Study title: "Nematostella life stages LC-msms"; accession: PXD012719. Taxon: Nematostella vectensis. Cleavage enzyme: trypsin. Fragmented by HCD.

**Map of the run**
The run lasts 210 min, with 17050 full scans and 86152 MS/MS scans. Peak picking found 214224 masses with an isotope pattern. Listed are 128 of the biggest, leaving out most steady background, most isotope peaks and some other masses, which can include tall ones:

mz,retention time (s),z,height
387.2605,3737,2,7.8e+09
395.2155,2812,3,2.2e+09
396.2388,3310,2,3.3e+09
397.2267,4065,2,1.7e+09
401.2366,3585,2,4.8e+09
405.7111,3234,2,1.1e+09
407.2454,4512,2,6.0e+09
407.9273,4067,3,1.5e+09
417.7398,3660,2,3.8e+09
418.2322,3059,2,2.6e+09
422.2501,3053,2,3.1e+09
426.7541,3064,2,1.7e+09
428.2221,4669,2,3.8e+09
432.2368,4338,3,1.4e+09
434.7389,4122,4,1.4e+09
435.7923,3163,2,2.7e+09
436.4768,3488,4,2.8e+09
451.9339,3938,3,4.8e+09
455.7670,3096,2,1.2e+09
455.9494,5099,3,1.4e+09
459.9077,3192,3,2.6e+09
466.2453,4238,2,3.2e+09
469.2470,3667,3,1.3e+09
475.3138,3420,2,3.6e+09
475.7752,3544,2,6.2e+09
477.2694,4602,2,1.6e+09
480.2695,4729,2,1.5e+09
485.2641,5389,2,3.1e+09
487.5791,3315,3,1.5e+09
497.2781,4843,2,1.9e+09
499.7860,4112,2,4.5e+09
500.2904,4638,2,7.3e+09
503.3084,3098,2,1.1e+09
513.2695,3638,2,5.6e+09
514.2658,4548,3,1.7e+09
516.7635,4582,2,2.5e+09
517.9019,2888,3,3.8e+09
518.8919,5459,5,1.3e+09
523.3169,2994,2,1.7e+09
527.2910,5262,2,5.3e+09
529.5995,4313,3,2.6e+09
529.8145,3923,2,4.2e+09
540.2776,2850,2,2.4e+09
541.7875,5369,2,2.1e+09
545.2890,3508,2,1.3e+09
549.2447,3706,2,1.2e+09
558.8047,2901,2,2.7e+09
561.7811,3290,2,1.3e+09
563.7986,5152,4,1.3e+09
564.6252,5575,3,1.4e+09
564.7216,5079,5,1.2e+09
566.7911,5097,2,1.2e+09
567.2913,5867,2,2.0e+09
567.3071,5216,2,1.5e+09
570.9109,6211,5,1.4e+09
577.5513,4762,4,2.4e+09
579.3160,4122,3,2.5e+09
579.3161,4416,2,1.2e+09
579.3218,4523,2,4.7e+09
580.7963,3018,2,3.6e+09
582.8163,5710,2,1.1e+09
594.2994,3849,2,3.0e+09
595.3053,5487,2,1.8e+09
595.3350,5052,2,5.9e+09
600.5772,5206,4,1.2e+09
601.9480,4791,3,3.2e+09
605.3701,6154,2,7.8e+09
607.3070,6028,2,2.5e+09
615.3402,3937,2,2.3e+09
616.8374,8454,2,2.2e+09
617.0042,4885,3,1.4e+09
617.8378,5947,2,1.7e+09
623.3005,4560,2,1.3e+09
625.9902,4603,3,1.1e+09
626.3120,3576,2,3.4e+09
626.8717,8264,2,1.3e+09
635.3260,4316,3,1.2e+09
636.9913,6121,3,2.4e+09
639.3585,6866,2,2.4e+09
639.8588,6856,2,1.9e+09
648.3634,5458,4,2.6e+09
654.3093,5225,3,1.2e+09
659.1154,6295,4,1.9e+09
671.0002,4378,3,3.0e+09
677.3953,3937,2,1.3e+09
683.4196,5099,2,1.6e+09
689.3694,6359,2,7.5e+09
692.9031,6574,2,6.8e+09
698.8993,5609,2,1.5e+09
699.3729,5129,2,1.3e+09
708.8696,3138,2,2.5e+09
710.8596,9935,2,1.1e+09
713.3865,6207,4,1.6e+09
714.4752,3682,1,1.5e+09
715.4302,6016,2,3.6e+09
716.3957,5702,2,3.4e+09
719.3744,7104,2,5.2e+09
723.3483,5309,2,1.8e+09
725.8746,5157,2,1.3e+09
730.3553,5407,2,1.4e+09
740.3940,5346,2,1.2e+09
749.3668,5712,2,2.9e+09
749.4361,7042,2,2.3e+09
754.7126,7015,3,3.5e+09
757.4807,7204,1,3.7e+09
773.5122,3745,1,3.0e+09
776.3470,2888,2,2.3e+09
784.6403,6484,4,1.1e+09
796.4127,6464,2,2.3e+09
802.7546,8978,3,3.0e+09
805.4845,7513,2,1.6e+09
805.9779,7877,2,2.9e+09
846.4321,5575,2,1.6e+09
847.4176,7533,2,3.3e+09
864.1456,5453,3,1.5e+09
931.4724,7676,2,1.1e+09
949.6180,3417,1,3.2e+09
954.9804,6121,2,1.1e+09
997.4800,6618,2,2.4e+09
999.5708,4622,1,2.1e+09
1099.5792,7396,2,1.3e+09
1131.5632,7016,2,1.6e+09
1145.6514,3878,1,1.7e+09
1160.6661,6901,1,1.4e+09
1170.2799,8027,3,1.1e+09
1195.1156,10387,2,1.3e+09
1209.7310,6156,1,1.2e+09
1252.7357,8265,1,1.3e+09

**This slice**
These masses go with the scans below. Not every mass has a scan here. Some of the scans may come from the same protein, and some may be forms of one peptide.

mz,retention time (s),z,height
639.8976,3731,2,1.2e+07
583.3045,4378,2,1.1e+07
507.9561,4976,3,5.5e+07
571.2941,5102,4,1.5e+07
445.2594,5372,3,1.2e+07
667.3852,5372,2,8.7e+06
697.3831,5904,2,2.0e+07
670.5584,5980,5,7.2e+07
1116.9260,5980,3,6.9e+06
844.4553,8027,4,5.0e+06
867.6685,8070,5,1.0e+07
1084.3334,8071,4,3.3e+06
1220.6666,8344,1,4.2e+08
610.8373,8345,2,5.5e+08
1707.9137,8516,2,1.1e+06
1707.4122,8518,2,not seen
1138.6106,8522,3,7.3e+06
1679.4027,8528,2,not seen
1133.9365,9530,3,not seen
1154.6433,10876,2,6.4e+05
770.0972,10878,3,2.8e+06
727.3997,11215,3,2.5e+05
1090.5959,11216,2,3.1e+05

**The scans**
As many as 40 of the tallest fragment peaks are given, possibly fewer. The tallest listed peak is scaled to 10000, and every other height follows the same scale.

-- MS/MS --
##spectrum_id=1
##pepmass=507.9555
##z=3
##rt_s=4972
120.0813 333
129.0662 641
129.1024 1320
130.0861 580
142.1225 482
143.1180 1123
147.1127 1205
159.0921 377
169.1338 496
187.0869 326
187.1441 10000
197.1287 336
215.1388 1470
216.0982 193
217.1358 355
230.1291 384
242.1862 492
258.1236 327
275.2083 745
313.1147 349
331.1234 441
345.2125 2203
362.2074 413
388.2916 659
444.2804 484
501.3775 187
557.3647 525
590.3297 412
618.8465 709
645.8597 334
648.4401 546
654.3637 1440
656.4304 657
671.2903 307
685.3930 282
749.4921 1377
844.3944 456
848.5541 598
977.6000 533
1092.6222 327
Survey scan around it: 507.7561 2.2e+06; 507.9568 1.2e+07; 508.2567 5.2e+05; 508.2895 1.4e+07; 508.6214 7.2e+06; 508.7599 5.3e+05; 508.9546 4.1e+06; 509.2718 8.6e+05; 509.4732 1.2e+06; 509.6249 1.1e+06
First choice: TIAGSDEVTFILKK, very high, 99%
From: Vitellogenin (NEMVEDRAFT_v1g205229, A7S177)
Assignments: 120.0813 -> imm F | 129.0662 -> internal AG | 129.1024 -> y1-H2O | 130.0861 -> y1-NH3 | 147.1127 -> y1 | 187.1441 -> a2 | 197.1287 -> b2-H2O | 215.1388 -> b2 | 216.0982 -> internal AGS | 242.1862 -> internal LK | 275.2083 -> y2 | 331.1234 -> internal AGSD | 362.2074 -> internal TFI | 388.2916 -> y3 | 501.3775 -> y4 | 590.3297 -> y10++ | 618.8465 -> y11++ | 645.8597 -> y12-NH3++ | 648.4401 -> y5 | 654.3637 -> y12++ | 749.4921 -> y6 | 848.5541 -> y7 | 977.6000 -> y8 | 1092.6222 -> y9

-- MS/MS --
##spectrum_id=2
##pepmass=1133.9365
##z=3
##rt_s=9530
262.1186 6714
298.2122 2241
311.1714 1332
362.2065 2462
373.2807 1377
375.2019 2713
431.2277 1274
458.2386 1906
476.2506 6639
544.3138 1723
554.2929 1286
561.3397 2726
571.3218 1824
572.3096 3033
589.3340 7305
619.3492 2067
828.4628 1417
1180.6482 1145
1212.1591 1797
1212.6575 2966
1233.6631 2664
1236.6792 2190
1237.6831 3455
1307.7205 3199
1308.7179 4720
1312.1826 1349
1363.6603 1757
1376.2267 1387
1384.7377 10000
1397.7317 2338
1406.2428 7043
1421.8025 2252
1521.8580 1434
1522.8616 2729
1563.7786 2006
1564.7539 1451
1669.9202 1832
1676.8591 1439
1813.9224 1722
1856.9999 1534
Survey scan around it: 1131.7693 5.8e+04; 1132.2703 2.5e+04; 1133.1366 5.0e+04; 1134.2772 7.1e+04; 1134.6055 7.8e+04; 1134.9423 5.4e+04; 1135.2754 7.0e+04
First choice: TLFNIPFTPK(carb)VTLAHLTVVQELC(cam)DMDLLK, very low, 35%
From: Vitellogenin (NEMVEDRAFT_v1g205229, A7S177), if the peptide is right
Assignments: 262.1186 -> internal FN | 362.2065 -> b3 | 373.2807 -> y3 | 375.2019 -> internal LFN | 458.2386 -> b4-H2O | 476.2506 -> b4 | 561.3397 -> a5 | 571.3218 -> b5-H2O | 572.3096 -> b5-NH3 | 589.3340 -> b5 | 619.3492 -> y5 | 1233.6631 -> y21++ | 1363.6603 -> y11 | 1397.7317 -> y24-NH3++ | 1406.2428 -> y24++ | 1563.7786 -> y13 | 1676.8591 -> y14 | 1813.9224 -> y15

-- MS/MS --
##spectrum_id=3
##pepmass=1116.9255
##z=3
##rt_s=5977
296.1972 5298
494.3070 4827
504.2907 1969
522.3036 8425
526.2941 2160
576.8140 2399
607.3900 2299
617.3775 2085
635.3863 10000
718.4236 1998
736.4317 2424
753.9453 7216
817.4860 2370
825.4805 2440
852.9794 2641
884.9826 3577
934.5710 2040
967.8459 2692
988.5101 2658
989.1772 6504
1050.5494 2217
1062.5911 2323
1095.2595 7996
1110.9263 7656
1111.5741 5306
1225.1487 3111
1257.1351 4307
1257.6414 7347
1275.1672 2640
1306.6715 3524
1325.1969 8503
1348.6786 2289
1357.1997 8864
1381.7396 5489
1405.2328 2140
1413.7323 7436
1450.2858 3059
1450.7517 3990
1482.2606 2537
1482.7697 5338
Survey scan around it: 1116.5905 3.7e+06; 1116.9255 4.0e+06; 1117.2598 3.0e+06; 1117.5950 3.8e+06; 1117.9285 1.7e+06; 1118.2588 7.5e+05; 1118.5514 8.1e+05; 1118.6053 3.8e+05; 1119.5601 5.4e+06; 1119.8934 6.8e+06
First choice: VTLAHLTVVQELC(cam)DM(ox)DLLKTPEHFPIRR isolated at M+1, high, 90%
From: Vitellogenin (NEMVEDRAFT_v1g205229, A7S177)
Assignments: 296.1972 -> b3-H2O | 494.3070 -> a5 | 504.2907 -> b5-H2O | 522.3036 -> b5 | 526.2941 -> y8++ | 576.8140 -> y9++ | 607.3900 -> a6 | 617.3775 -> b6-H2O | 635.3863 -> b6 | 718.4236 -> b7-H2O | 736.4317 -> b7 | 753.9453 -> y12++ | 817.4860 -> b8-H2O | 825.4805 -> y6 | 852.9794 -> y14-CH4SO++ | 884.9826 -> y14++ | 934.5710 -> b9 | 1095.2595 -> precursor-CH4SO+++ | 1110.9263 -> precursor-NH3+++ | 1257.1351 -> y20++ | 1257.6414 -> y20++ isotope | 1306.6715 -> y21++ | 1325.1969 -> y22-CH4SO++ | 1348.6786 -> y22-NH3++ | 1357.1997 -> y22++ | 1381.7396 -> y23-CH4SO++ | 1405.2328 -> y23-NH3++ | 1413.7323 -> y23++ | 1482.2606 -> y24++ | 1482.7697 -> y24++ isotope

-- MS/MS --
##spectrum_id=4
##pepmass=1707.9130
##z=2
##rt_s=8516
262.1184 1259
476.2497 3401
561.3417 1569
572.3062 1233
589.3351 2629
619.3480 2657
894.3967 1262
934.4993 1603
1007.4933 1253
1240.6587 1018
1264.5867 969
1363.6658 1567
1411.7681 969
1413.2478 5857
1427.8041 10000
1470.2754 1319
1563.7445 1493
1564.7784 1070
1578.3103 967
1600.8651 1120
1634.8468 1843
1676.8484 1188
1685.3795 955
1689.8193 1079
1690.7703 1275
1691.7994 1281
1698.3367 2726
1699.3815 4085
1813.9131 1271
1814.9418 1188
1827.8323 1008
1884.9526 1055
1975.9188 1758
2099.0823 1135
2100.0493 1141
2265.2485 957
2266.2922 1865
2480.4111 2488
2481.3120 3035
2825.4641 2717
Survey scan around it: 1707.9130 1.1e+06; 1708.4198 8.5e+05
First choice: TLFNIPFTPK(cm)VTLAHLTVVQELC(cam)DMDLLK, moderate, 70%
From: Vitellogenin (NEMVEDRAFT_v1g205229, A7S177), if the peptide is right
Assignments: 262.1184 -> internal FN | 476.2497 -> b4 | 561.3417 -> a5 | 572.3062 -> b5-NH3 | 589.3351 -> b5 | 619.3480 -> y5 | 894.3967 -> y7 | 934.4993 -> b8 | 1007.4933 -> y8 | 1264.5867 -> y10 | 1363.6658 -> y11 | 1470.2754 -> y25++ | 1578.3103 -> b27++ | 1634.8468 -> b28++ | 1676.8484 -> y14 | 1699.3815 -> precursor-NH3++ | 1813.9131 -> y15 | 1884.9526 -> y16 | 2099.0823 -> y18 | 2481.3120 -> y21

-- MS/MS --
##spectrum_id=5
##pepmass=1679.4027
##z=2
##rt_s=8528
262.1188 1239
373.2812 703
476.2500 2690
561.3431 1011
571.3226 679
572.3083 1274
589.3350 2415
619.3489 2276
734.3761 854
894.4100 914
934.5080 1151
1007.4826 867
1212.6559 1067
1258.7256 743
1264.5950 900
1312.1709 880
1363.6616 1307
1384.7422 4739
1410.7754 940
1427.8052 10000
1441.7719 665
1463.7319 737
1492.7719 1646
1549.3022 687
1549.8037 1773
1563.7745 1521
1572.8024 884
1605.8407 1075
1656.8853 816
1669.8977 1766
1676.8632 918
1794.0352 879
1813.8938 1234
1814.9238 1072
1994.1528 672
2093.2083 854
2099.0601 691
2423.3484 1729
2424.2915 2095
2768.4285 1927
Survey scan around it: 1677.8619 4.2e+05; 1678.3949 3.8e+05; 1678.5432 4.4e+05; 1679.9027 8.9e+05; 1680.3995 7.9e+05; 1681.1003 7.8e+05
First choice: TLFNIPFTPKVTLAHLTVVQELC(cam)DMDLLK isolated at M+1, very high, 99%
From: Vitellogenin (NEMVEDRAFT_v1g205229, A7S177)
Assignments: 262.1188 -> internal FN | 373.2812 -> y3 | 476.2500 -> b4 | 561.3431 -> a5 | 571.3226 -> b5-H2O | 572.3083 -> b5-NH3 | 589.3350 -> b5 | 619.3489 -> y5 | 734.3761 -> y6 | 894.4100 -> y7 | 934.5080 -> b8 | 1007.4826 -> y8 | 1258.7256 -> b11 | 1264.5950 -> y10 | 1363.6616 -> y11 | 1384.7422 -> y24++ | 1492.7719 -> b26++ | 1549.3022 -> b27++ | 1549.8037 -> b27++ isotope | 1563.7745 -> y13 | 1605.8407 -> b28++ | 1669.8977 -> precursor-H2O++ | 1676.8632 -> y14 | 1794.0352 -> b16 | 1994.1528 -> b18 | 2093.2083 -> b19

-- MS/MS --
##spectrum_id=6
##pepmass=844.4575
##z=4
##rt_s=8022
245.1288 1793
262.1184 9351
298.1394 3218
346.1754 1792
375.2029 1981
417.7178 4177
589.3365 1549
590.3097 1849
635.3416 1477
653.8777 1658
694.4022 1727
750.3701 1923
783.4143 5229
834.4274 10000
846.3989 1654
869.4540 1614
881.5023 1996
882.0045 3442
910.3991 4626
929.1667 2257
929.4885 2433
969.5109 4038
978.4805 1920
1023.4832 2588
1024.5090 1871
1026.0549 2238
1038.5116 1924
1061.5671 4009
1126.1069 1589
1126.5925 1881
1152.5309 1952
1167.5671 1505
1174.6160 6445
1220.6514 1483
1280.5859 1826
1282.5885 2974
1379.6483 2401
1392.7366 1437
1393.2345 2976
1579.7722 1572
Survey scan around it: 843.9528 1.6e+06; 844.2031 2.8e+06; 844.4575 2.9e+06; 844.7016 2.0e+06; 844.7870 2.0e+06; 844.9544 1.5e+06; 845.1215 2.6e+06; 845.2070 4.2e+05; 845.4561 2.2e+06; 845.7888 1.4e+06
First choice: TLFNIPFTPKVTLAHLTVVQELC(cam)DM(ox)DLLK isolated at M+2, high, 90%
From: Vitellogenin (NEMVEDRAFT_v1g205229, A7S177)
Assignments: 589.3365 -> b5 | 635.3416 -> y5 | 750.3701 -> y6 | 846.3989 -> y7-CH4SO | 910.3991 -> y7 | 1023.4832 -> y8 | 1152.5309 -> y9 | 1280.5859 -> y10 | 1379.6483 -> y11 | 1392.7366 -> y24++ | 1393.2345 -> y24++ isotope | 1579.7722 -> y13

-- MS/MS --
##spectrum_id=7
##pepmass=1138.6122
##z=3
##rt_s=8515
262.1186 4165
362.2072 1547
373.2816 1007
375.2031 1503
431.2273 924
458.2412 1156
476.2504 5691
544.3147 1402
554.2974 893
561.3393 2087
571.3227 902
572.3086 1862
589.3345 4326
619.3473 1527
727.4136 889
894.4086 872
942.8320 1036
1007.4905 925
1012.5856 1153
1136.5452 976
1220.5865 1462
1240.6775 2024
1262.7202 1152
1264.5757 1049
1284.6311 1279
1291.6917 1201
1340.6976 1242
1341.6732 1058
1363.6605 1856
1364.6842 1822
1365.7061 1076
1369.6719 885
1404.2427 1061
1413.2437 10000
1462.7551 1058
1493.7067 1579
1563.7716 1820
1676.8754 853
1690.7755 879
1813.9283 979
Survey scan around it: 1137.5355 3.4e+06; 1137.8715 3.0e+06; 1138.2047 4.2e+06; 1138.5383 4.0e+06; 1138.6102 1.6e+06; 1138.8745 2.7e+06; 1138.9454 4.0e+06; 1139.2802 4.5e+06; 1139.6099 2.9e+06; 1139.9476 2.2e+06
First choice: TLFNIPFTPK(cam)VTLAHLTVVQELC(cam)DMDLLK, low, 50%; alternatively TLFNIPFTPKVTLAH(cam)LTVVQELC(cam)DMDLLK, very low, 20%
Same sequence; the site is what is uncertain.
From: Vitellogenin (NEMVEDRAFT_v1g205229, A7S177), if the peptide is right
Assignments, assuming the first: 262.1186 -> internal FN | 362.2072 -> b3 | 373.2816 -> y3 | 375.2031 -> internal LFN | 458.2412 -> b4-H2O | 476.2504 -> b4 | 561.3393 -> a5 | 571.3227 -> b5-H2O | 572.3086 -> b5-NH3 | 589.3345 -> b5 | 619.3473 -> y5 | 727.4136 -> internal PFTPK(cam)V | 894.4086 -> y7 | 1007.4905 -> y8 | 1136.5452 -> y9 | 1240.6775 -> y21++ | 1264.5757 -> y10 | 1363.6605 -> y11 | 1404.2427 -> y24-H2O++ | 1413.2437 -> y24++ | 1563.7716 -> y13 | 1676.8754 -> y14 | 1813.9283 -> y15

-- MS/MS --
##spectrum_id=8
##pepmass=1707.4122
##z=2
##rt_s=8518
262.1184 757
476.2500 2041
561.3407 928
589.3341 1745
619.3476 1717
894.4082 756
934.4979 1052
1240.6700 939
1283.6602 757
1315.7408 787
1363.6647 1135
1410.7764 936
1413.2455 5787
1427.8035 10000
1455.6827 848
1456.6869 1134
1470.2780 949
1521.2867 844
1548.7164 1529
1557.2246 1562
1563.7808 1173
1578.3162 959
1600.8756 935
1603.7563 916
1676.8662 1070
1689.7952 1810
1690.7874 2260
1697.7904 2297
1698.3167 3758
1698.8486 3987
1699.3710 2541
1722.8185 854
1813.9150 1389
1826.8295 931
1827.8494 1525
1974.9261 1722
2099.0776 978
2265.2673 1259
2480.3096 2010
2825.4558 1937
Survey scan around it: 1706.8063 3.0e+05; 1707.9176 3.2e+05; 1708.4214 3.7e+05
First choice: TLFNIPFTPK(cam)VTLAHLTVVQELC(cam)DMDLLK, low, 40%
From: Vitellogenin (NEMVEDRAFT_v1g205229, A7S177), if the peptide is right
Assignments: 476.2500 -> b4 | 561.3407 -> a5 | 589.3341 -> b5 | 619.3476 -> y5 | 894.4082 -> y7 | 934.4979 -> b8 | 1240.6700 -> y21++ | 1315.7408 -> b11 | 1363.6647 -> y11 | 1413.2455 -> y24++ | 1521.2867 -> b26++ | 1563.7808 -> y13 | 1676.8662 -> y14 | 1813.9150 -> y15 | 2099.0776 -> y18 | 2480.3096 -> y21 | 2825.4558 -> y24

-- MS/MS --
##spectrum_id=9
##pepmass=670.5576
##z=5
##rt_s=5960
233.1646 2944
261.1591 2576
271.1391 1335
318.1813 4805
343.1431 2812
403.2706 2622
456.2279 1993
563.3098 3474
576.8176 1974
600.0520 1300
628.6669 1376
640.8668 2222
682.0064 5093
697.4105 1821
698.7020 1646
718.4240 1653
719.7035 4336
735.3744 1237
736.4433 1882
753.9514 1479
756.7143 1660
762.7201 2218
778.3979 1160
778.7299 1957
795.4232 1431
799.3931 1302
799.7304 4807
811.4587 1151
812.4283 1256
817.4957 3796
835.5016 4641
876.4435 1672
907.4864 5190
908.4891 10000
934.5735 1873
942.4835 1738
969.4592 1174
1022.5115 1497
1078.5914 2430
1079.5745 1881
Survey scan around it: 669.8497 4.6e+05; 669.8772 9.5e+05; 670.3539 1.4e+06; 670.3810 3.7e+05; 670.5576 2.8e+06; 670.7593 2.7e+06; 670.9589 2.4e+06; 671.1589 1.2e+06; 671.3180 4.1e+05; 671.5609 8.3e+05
First choice: VTLAHLTVVQELC(cam)DM(ox)DLLKTPEHFPIRR isolated at M+1, high, 90%
From: Vitellogenin (NEMVEDRAFT_v1g205229, A7S177)
Assignments: 576.8176 -> y9++ | 628.6669 -> y15+++ | 640.8668 -> y10++ | 682.0064 -> y16+++ | 697.4105 -> y11++ | 718.4240 -> b7-H2O | 719.7035 -> y17+++ | 736.4433 -> b7 | 753.9514 -> y12++ | 762.7201 -> y18+++ | 811.4587 -> y13++ | 817.4957 -> b8-H2O | 835.5016 -> b8 | 934.5735 -> b9 | 1022.5115 -> y16++

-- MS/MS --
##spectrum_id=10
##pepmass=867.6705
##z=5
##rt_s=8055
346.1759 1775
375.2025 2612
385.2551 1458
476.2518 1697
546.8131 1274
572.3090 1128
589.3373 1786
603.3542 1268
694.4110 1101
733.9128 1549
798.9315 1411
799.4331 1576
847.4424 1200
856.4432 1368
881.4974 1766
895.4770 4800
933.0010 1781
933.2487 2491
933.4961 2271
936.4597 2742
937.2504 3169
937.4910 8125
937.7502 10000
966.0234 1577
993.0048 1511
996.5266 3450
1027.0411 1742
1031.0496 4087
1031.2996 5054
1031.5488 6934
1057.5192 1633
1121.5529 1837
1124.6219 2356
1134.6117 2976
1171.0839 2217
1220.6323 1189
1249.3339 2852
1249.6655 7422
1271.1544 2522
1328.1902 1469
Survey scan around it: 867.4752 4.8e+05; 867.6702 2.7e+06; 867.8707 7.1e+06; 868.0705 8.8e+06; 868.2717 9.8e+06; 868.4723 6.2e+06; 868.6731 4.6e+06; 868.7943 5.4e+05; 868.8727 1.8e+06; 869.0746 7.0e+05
First choice: TLFNIPFTPKVTLAHLTVVQELC(cam)DMDLLKTPEHFPIR, high, 90%
From: Vitellogenin (NEMVEDRAFT_v1g205229, A7S177)
Assignments: 346.1759 -> internal PFT | 375.2025 -> internal LFN | 385.2551 -> y3 | 476.2518 -> b4 | 572.3090 -> b5-NH3 | 589.3373 -> b5 | 798.9315 -> y13++ | 799.4331 -> y13++ isotope | 847.4424 -> y14-H2O++ | 856.4432 -> y14++ | 895.4770 -> y7 | 936.4597 -> y15++ | 993.0048 -> y16++ | 996.5266 -> y8 | 1031.5488 -> b9 | 1057.5192 -> y17++ | 1121.5529 -> y18++ | 1124.6219 -> y9 | 1171.0839 -> y19++ | 1220.6323 -> y20++ | 1249.3339 -> y32+++ | 1249.6655 -> y32+++ isotope | 1271.1544 -> y21++

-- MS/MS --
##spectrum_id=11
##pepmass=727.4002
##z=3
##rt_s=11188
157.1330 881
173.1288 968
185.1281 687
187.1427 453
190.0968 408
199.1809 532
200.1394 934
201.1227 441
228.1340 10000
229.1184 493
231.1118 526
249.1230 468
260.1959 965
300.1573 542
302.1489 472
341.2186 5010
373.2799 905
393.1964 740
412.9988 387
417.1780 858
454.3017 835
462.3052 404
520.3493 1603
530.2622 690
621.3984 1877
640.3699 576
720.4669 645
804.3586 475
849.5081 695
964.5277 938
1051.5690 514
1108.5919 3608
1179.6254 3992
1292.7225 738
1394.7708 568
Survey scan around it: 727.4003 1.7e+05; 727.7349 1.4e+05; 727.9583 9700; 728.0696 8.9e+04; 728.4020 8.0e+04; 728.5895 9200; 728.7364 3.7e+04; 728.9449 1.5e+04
First choice: (carb)-AILLDAFTIAGSDEVTFILK, high, 85%
From: Vitellogenin (NEMVEDRAFT_v1g205229, A7S177)
Assignments: 157.1330 -> internal IA-CO | 173.1288 -> internal VT-CO | 185.1281 -> internal IA | 187.1427 -> y3++ | 200.1394 -> a2 | 201.1227 -> internal VT | 228.1340 -> b2 | 229.1184 -> internal LD | 231.1118 -> internal FT-H2O | 249.1230 -> internal FT | 260.1959 -> y2 | 300.1573 -> internal LDA | 341.2186 -> b3 | 373.2799 -> y3 | 454.3017 -> b4 | 520.3493 -> y4 | 621.3984 -> y5 | 640.3699 -> b6 | 720.4669 -> y6 | 849.5081 -> y7 | 964.5277 -> y8 | 1051.5690 -> y9 | 1108.5919 -> y10 | 1179.6254 -> y11 | 1292.7225 -> y12

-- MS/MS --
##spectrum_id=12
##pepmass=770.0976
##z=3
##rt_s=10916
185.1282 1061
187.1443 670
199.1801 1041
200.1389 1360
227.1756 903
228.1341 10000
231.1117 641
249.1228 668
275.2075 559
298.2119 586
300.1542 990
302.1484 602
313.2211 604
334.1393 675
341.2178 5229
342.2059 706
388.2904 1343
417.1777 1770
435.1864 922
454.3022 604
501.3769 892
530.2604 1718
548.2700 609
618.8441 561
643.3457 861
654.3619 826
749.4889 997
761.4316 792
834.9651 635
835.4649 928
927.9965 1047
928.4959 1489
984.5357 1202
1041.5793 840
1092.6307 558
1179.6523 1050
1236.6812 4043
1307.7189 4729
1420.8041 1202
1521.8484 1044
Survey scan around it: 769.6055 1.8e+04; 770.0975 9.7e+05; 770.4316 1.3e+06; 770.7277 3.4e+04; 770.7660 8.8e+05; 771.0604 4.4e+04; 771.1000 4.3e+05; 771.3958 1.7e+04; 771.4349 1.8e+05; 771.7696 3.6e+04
Compared with scan 11, the neutral mass is about 128.09 Da heavier. Shared peaks include scan 11's b2, b3 and b4. Shifted by that mass: that scan's y2 to 388.2904 (y3 here), y3 to 501.3769 (y4 here), y5 to 749.4889 (y6 here), y8 to 1092.6307 (y9 here), y9 to 1179.6523 (y10 here).
First choice: (carb)-AILLDAFTIAGSDEVTFILKK, high, 85%
From: Vitellogenin (NEMVEDRAFT_v1g205229, A7S177)
Assignments: 185.1282 -> internal IA | 199.1801 -> internal IL-CO | 200.1389 -> a2 | 227.1756 -> internal IL | 228.1341 -> b2 | 231.1117 -> internal FT-H2O | 249.1228 -> internal FT | 275.2075 -> y2 | 300.1542 -> internal LDA | 313.2211 -> a3 | 334.1393 -> internal DAF | 341.2178 -> b3 | 388.2904 -> y3 | 435.1864 -> internal DAFT | 454.3022 -> b4 | 501.3769 -> y4 | 618.8441 -> y11++ | 654.3619 -> y12++ | 749.4889 -> y6 | 761.4316 -> y14++ | 834.9651 -> y15++ | 835.4649 -> y15++ isotope | 927.9965 -> y17++ | 928.4959 -> y17++ isotope | 984.5357 -> y18++ | 1092.6307 -> y9 | 1179.6523 -> y10 | 1236.6812 -> y11 | 1307.7189 -> y12 | 1420.8041 -> y13 | 1521.8484 -> y14

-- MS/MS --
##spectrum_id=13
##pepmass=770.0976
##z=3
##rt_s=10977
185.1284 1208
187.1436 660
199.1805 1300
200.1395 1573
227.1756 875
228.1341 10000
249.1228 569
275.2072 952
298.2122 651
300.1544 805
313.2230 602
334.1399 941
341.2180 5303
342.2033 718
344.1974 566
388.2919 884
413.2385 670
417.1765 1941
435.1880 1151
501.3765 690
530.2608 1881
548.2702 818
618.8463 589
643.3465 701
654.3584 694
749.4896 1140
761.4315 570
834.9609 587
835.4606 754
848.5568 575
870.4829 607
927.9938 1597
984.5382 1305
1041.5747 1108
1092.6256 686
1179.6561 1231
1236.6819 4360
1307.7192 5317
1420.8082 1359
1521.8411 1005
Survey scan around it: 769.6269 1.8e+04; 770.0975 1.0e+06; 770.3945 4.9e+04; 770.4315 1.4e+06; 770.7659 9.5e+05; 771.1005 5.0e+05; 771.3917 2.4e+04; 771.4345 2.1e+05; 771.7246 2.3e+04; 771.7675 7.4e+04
Same precursor as scan 12. Shared peaks include scan 12's y12, y12++, y13, y14, y14++, y15++, y17++ and y18++.
First choice: (carb)-AILLDAFTIAGSDEVTFILKK, high, 85%
From: Vitellogenin (NEMVEDRAFT_v1g205229, A7S177)
Assignments: 185.1284 -> internal IA | 199.1805 -> internal IL-CO | 200.1395 -> a2 | 227.1756 -> internal IL | 228.1341 -> b2 | 249.1228 -> internal FT | 275.2072 -> y2 | 300.1544 -> internal LDA | 313.2230 -> a3 | 334.1399 -> internal DAF | 341.2180 -> b3 | 342.2033 -> internal LLD | 388.2919 -> y3 | 413.2385 -> internal LLDA | 435.1880 -> internal DAFT | 501.3765 -> y4 | 618.8463 -> y11++ | 654.3584 -> y12++ | 749.4896 -> y6 | 761.4315 -> y14++ | 834.9609 -> y15++ | 835.4606 -> y15++ isotope | 848.5568 -> y7 | 870.4829 -> y16++ | 927.9938 -> y17++ | 984.5382 -> y18++ | 1092.6256 -> y9 | 1179.6561 -> y10 | 1236.6819 -> y11 | 1307.7192 -> y12 | 1420.8082 -> y13 | 1521.8411 -> y14

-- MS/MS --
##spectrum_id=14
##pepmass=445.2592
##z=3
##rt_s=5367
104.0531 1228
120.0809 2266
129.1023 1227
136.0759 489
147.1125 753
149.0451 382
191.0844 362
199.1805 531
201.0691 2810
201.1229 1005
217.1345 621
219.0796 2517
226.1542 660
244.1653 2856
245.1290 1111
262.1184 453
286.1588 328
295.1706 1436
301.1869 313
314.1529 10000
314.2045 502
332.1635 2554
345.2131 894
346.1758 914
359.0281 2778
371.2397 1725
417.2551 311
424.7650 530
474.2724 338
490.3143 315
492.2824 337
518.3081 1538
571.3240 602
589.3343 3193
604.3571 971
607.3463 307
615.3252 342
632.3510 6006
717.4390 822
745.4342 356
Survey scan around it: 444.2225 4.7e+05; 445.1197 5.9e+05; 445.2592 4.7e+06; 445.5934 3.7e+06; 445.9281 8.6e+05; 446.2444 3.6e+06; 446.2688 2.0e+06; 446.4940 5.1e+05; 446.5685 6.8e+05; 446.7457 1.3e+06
First choice: RTLFNIPFTPK, very high, 99%
From: Vitellogenin (NEMVEDRAFT_v1g205229, A7S177)
Assignments: 120.0809 -> imm F | 129.1023 -> y1-H2O | 147.1125 -> y1 | 226.1542 -> y2-H2O | 244.1653 -> y2 | 295.1706 -> y5++ | 345.2131 -> y3 | 346.1758 -> internal PFT | 371.2397 -> b3 | 474.2724 -> y4-H2O | 490.3143 -> a4 | 492.2824 -> y4 | 518.3081 -> b4 | 571.3240 -> y5-H2O | 589.3343 -> y5 | 604.3571 -> a5 | 615.3252 -> b5-NH3 | 632.3510 -> b5 | 717.4390 -> a6 | 745.4342 -> b6

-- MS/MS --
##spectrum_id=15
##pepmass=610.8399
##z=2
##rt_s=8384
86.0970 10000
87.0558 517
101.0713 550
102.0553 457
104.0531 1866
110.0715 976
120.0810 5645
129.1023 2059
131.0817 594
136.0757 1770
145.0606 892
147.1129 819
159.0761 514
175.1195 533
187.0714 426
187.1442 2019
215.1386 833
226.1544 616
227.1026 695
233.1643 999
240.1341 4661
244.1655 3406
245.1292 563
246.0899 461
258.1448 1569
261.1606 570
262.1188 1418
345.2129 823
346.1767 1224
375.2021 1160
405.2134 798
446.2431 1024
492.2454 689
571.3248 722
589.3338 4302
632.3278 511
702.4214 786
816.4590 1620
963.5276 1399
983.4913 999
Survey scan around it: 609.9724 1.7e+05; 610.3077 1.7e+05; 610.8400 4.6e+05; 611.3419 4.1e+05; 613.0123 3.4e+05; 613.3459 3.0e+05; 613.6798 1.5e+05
Compared with scan 14, the neutral mass is about 113.09 Da lighter. Recurring here: that scan's y1, y2, y3 and y5. Moved by the same mass: scan 14's b3 to 258.1448 (b2 here), b4 to 405.2134 (b3 here).
First choice: (carb)-TLFNIPFTPK, high, 90%
From: Vitellogenin (NEMVEDRAFT_v1g205229, A7S177)
Assignments: 86.0970 -> imm L/I | 87.0558 -> imm N | 120.0810 -> imm F | 129.1023 -> y1-H2O | 145.0606 -> b1 | 147.1129 -> y1 | 226.1544 -> y2-H2O | 233.1643 -> internal LF-CO | 240.1341 -> b2-H2O | 244.1655 -> y2 | 245.1292 -> internal PF | 258.1448 -> b2 | 261.1606 -> internal LF | 262.1188 -> internal FN | 345.2129 -> y3 | 346.1767 -> internal PFT | 375.2021 -> internal LFN | 405.2134 -> b3 | 571.3248 -> y5-H2O | 589.3338 -> y5 | 702.4214 -> y6 | 816.4590 -> y7 | 963.5276 -> y8

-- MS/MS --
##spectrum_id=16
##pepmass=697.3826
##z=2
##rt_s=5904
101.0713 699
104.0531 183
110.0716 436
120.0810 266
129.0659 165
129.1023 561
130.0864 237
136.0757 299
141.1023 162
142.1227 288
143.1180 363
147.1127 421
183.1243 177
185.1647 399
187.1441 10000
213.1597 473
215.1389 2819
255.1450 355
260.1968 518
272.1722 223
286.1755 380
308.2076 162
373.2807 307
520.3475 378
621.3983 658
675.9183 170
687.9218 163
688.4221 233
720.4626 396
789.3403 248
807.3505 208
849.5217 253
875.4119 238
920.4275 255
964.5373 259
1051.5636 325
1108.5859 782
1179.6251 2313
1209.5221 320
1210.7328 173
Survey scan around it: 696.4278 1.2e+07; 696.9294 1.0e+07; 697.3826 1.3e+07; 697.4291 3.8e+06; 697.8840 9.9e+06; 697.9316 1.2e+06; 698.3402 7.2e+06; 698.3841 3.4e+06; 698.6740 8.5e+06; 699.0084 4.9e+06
Compared with scan 1, the neutral mass is about 128.09 Da lighter. Shared peaks include that scan's b2 and y1. Shifted by that mass: that scan's y3 to 260.1968 (y2 here), y4 to 373.2807 (y3 here), y5 to 520.3475 (y4 here), y6 to 621.3983 (y5 here), y7 to 720.4626 (y6 here).
First choice: TIAGSDEVTFILK, very high, 99%
From: Vitellogenin (NEMVEDRAFT_v1g205229, A7S177)
Assignments: 101.0713 -> internal AG-CO | 120.0810 -> imm F | 129.0659 -> internal AG | 129.1023 -> y1-H2O | 130.0864 -> y1-NH3 | 147.1127 -> y1 | 187.1441 -> a2 | 215.1389 -> b2 | 260.1968 -> y2 | 286.1755 -> b3 | 373.2807 -> y3 | 520.3475 -> y4 | 621.3983 -> y5 | 720.4626 -> y6 | 964.5373 -> y8 | 1051.5636 -> y9 | 1108.5859 -> y10 | 1179.6251 -> y11

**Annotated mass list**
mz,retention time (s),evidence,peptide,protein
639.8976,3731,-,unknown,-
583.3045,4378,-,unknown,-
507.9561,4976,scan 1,TIAGSDEVTFILKK,Vitellogenin (A7S177)
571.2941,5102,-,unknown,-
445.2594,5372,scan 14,RTLFNIPFTPK,Vitellogenin (A7S177)
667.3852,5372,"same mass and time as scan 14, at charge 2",RTLFNIPFTPK,Vitellogenin (A7S177)
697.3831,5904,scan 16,TIAGSDEVTFILK,Vitellogenin (A7S177)
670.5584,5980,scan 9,VTLAHLTVVQELC(cam)DM(ox)DLLKTPEHFPIRR isolated at M+1,Vitellogenin (A7S177)
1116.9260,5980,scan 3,VTLAHLTVVQELC(cam)DM(ox)DLLKTPEHFPIRR isolated at M+1,Vitellogenin (A7S177)
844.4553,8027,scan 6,TLFNIPFTPKVTLAHLTVVQELC(cam)DM(ox)DLLK isolated at M+2,Vitellogenin (A7S177)
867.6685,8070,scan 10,TLFNIPFTPKVTLAHLTVVQELC(cam)DMDLLKTPEHFPIR,Vitellogenin (A7S177)
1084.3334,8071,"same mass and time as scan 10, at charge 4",TLFNIPFTPKVTLAHLTVVQELC(cam)DMDLLKTPEHFPIR,Vitellogenin (A7S177)
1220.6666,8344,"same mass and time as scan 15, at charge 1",(carb)-TLFNIPFTPK,Vitellogenin (A7S177)
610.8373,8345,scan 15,(carb)-TLFNIPFTPK,Vitellogenin (A7S177)
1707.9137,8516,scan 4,TLFNIPFTPK(cm)VTLAHLTVVQELC(cam)DMDLLK (uncertain),"Vitellogenin (A7S177), if the peptide is right"
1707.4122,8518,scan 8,TLFNIPFTPK(cam)VTLAHLTVVQELC(cam)DMDLLK (only a guess),"Vitellogenin (A7S177), if the peptide is right"
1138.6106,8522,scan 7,TLFNIPFTPK(cam)VTLAHLTVVQELC(cam)DMDLLK (uncertain),"Vitellogenin (A7S177), if the peptide is right"
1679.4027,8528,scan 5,TLFNIPFTPKVTLAHLTVVQELC(cam)DMDLLK isolated at M+1,Vitellogenin (A7S177)
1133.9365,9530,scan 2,TLFNIPFTPK(carb)VTLAHLTVVQELC(cam)DMDLLK (only a guess),"Vitellogenin (A7S177), if the peptide is right"
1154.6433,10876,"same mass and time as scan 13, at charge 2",(carb)-AILLDAFTIAGSDEVTFILKK,Vitellogenin (A7S177)
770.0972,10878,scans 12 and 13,(carb)-AILLDAFTIAGSDEVTFILKK,Vitellogenin (A7S177)
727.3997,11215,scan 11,(carb)-AILLDAFTIAGSDEVTFILK,Vitellogenin (A7S177)
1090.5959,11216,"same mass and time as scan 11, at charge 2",(carb)-AILLDAFTIAGSDEVTFILK,Vitellogenin (A7S177)

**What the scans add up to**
- Scans 1, 3, 5, 6, 9, 10, 11, 12, 13, 14, 15 and 16: 9 peptides of Vitellogenin (NEMVEDRAFT_v1g205229, A7S177). These scans cover residues 442-462 and 476-514 of its 1488 residues. Scans 2, 4, 7 and 8 may belong here too.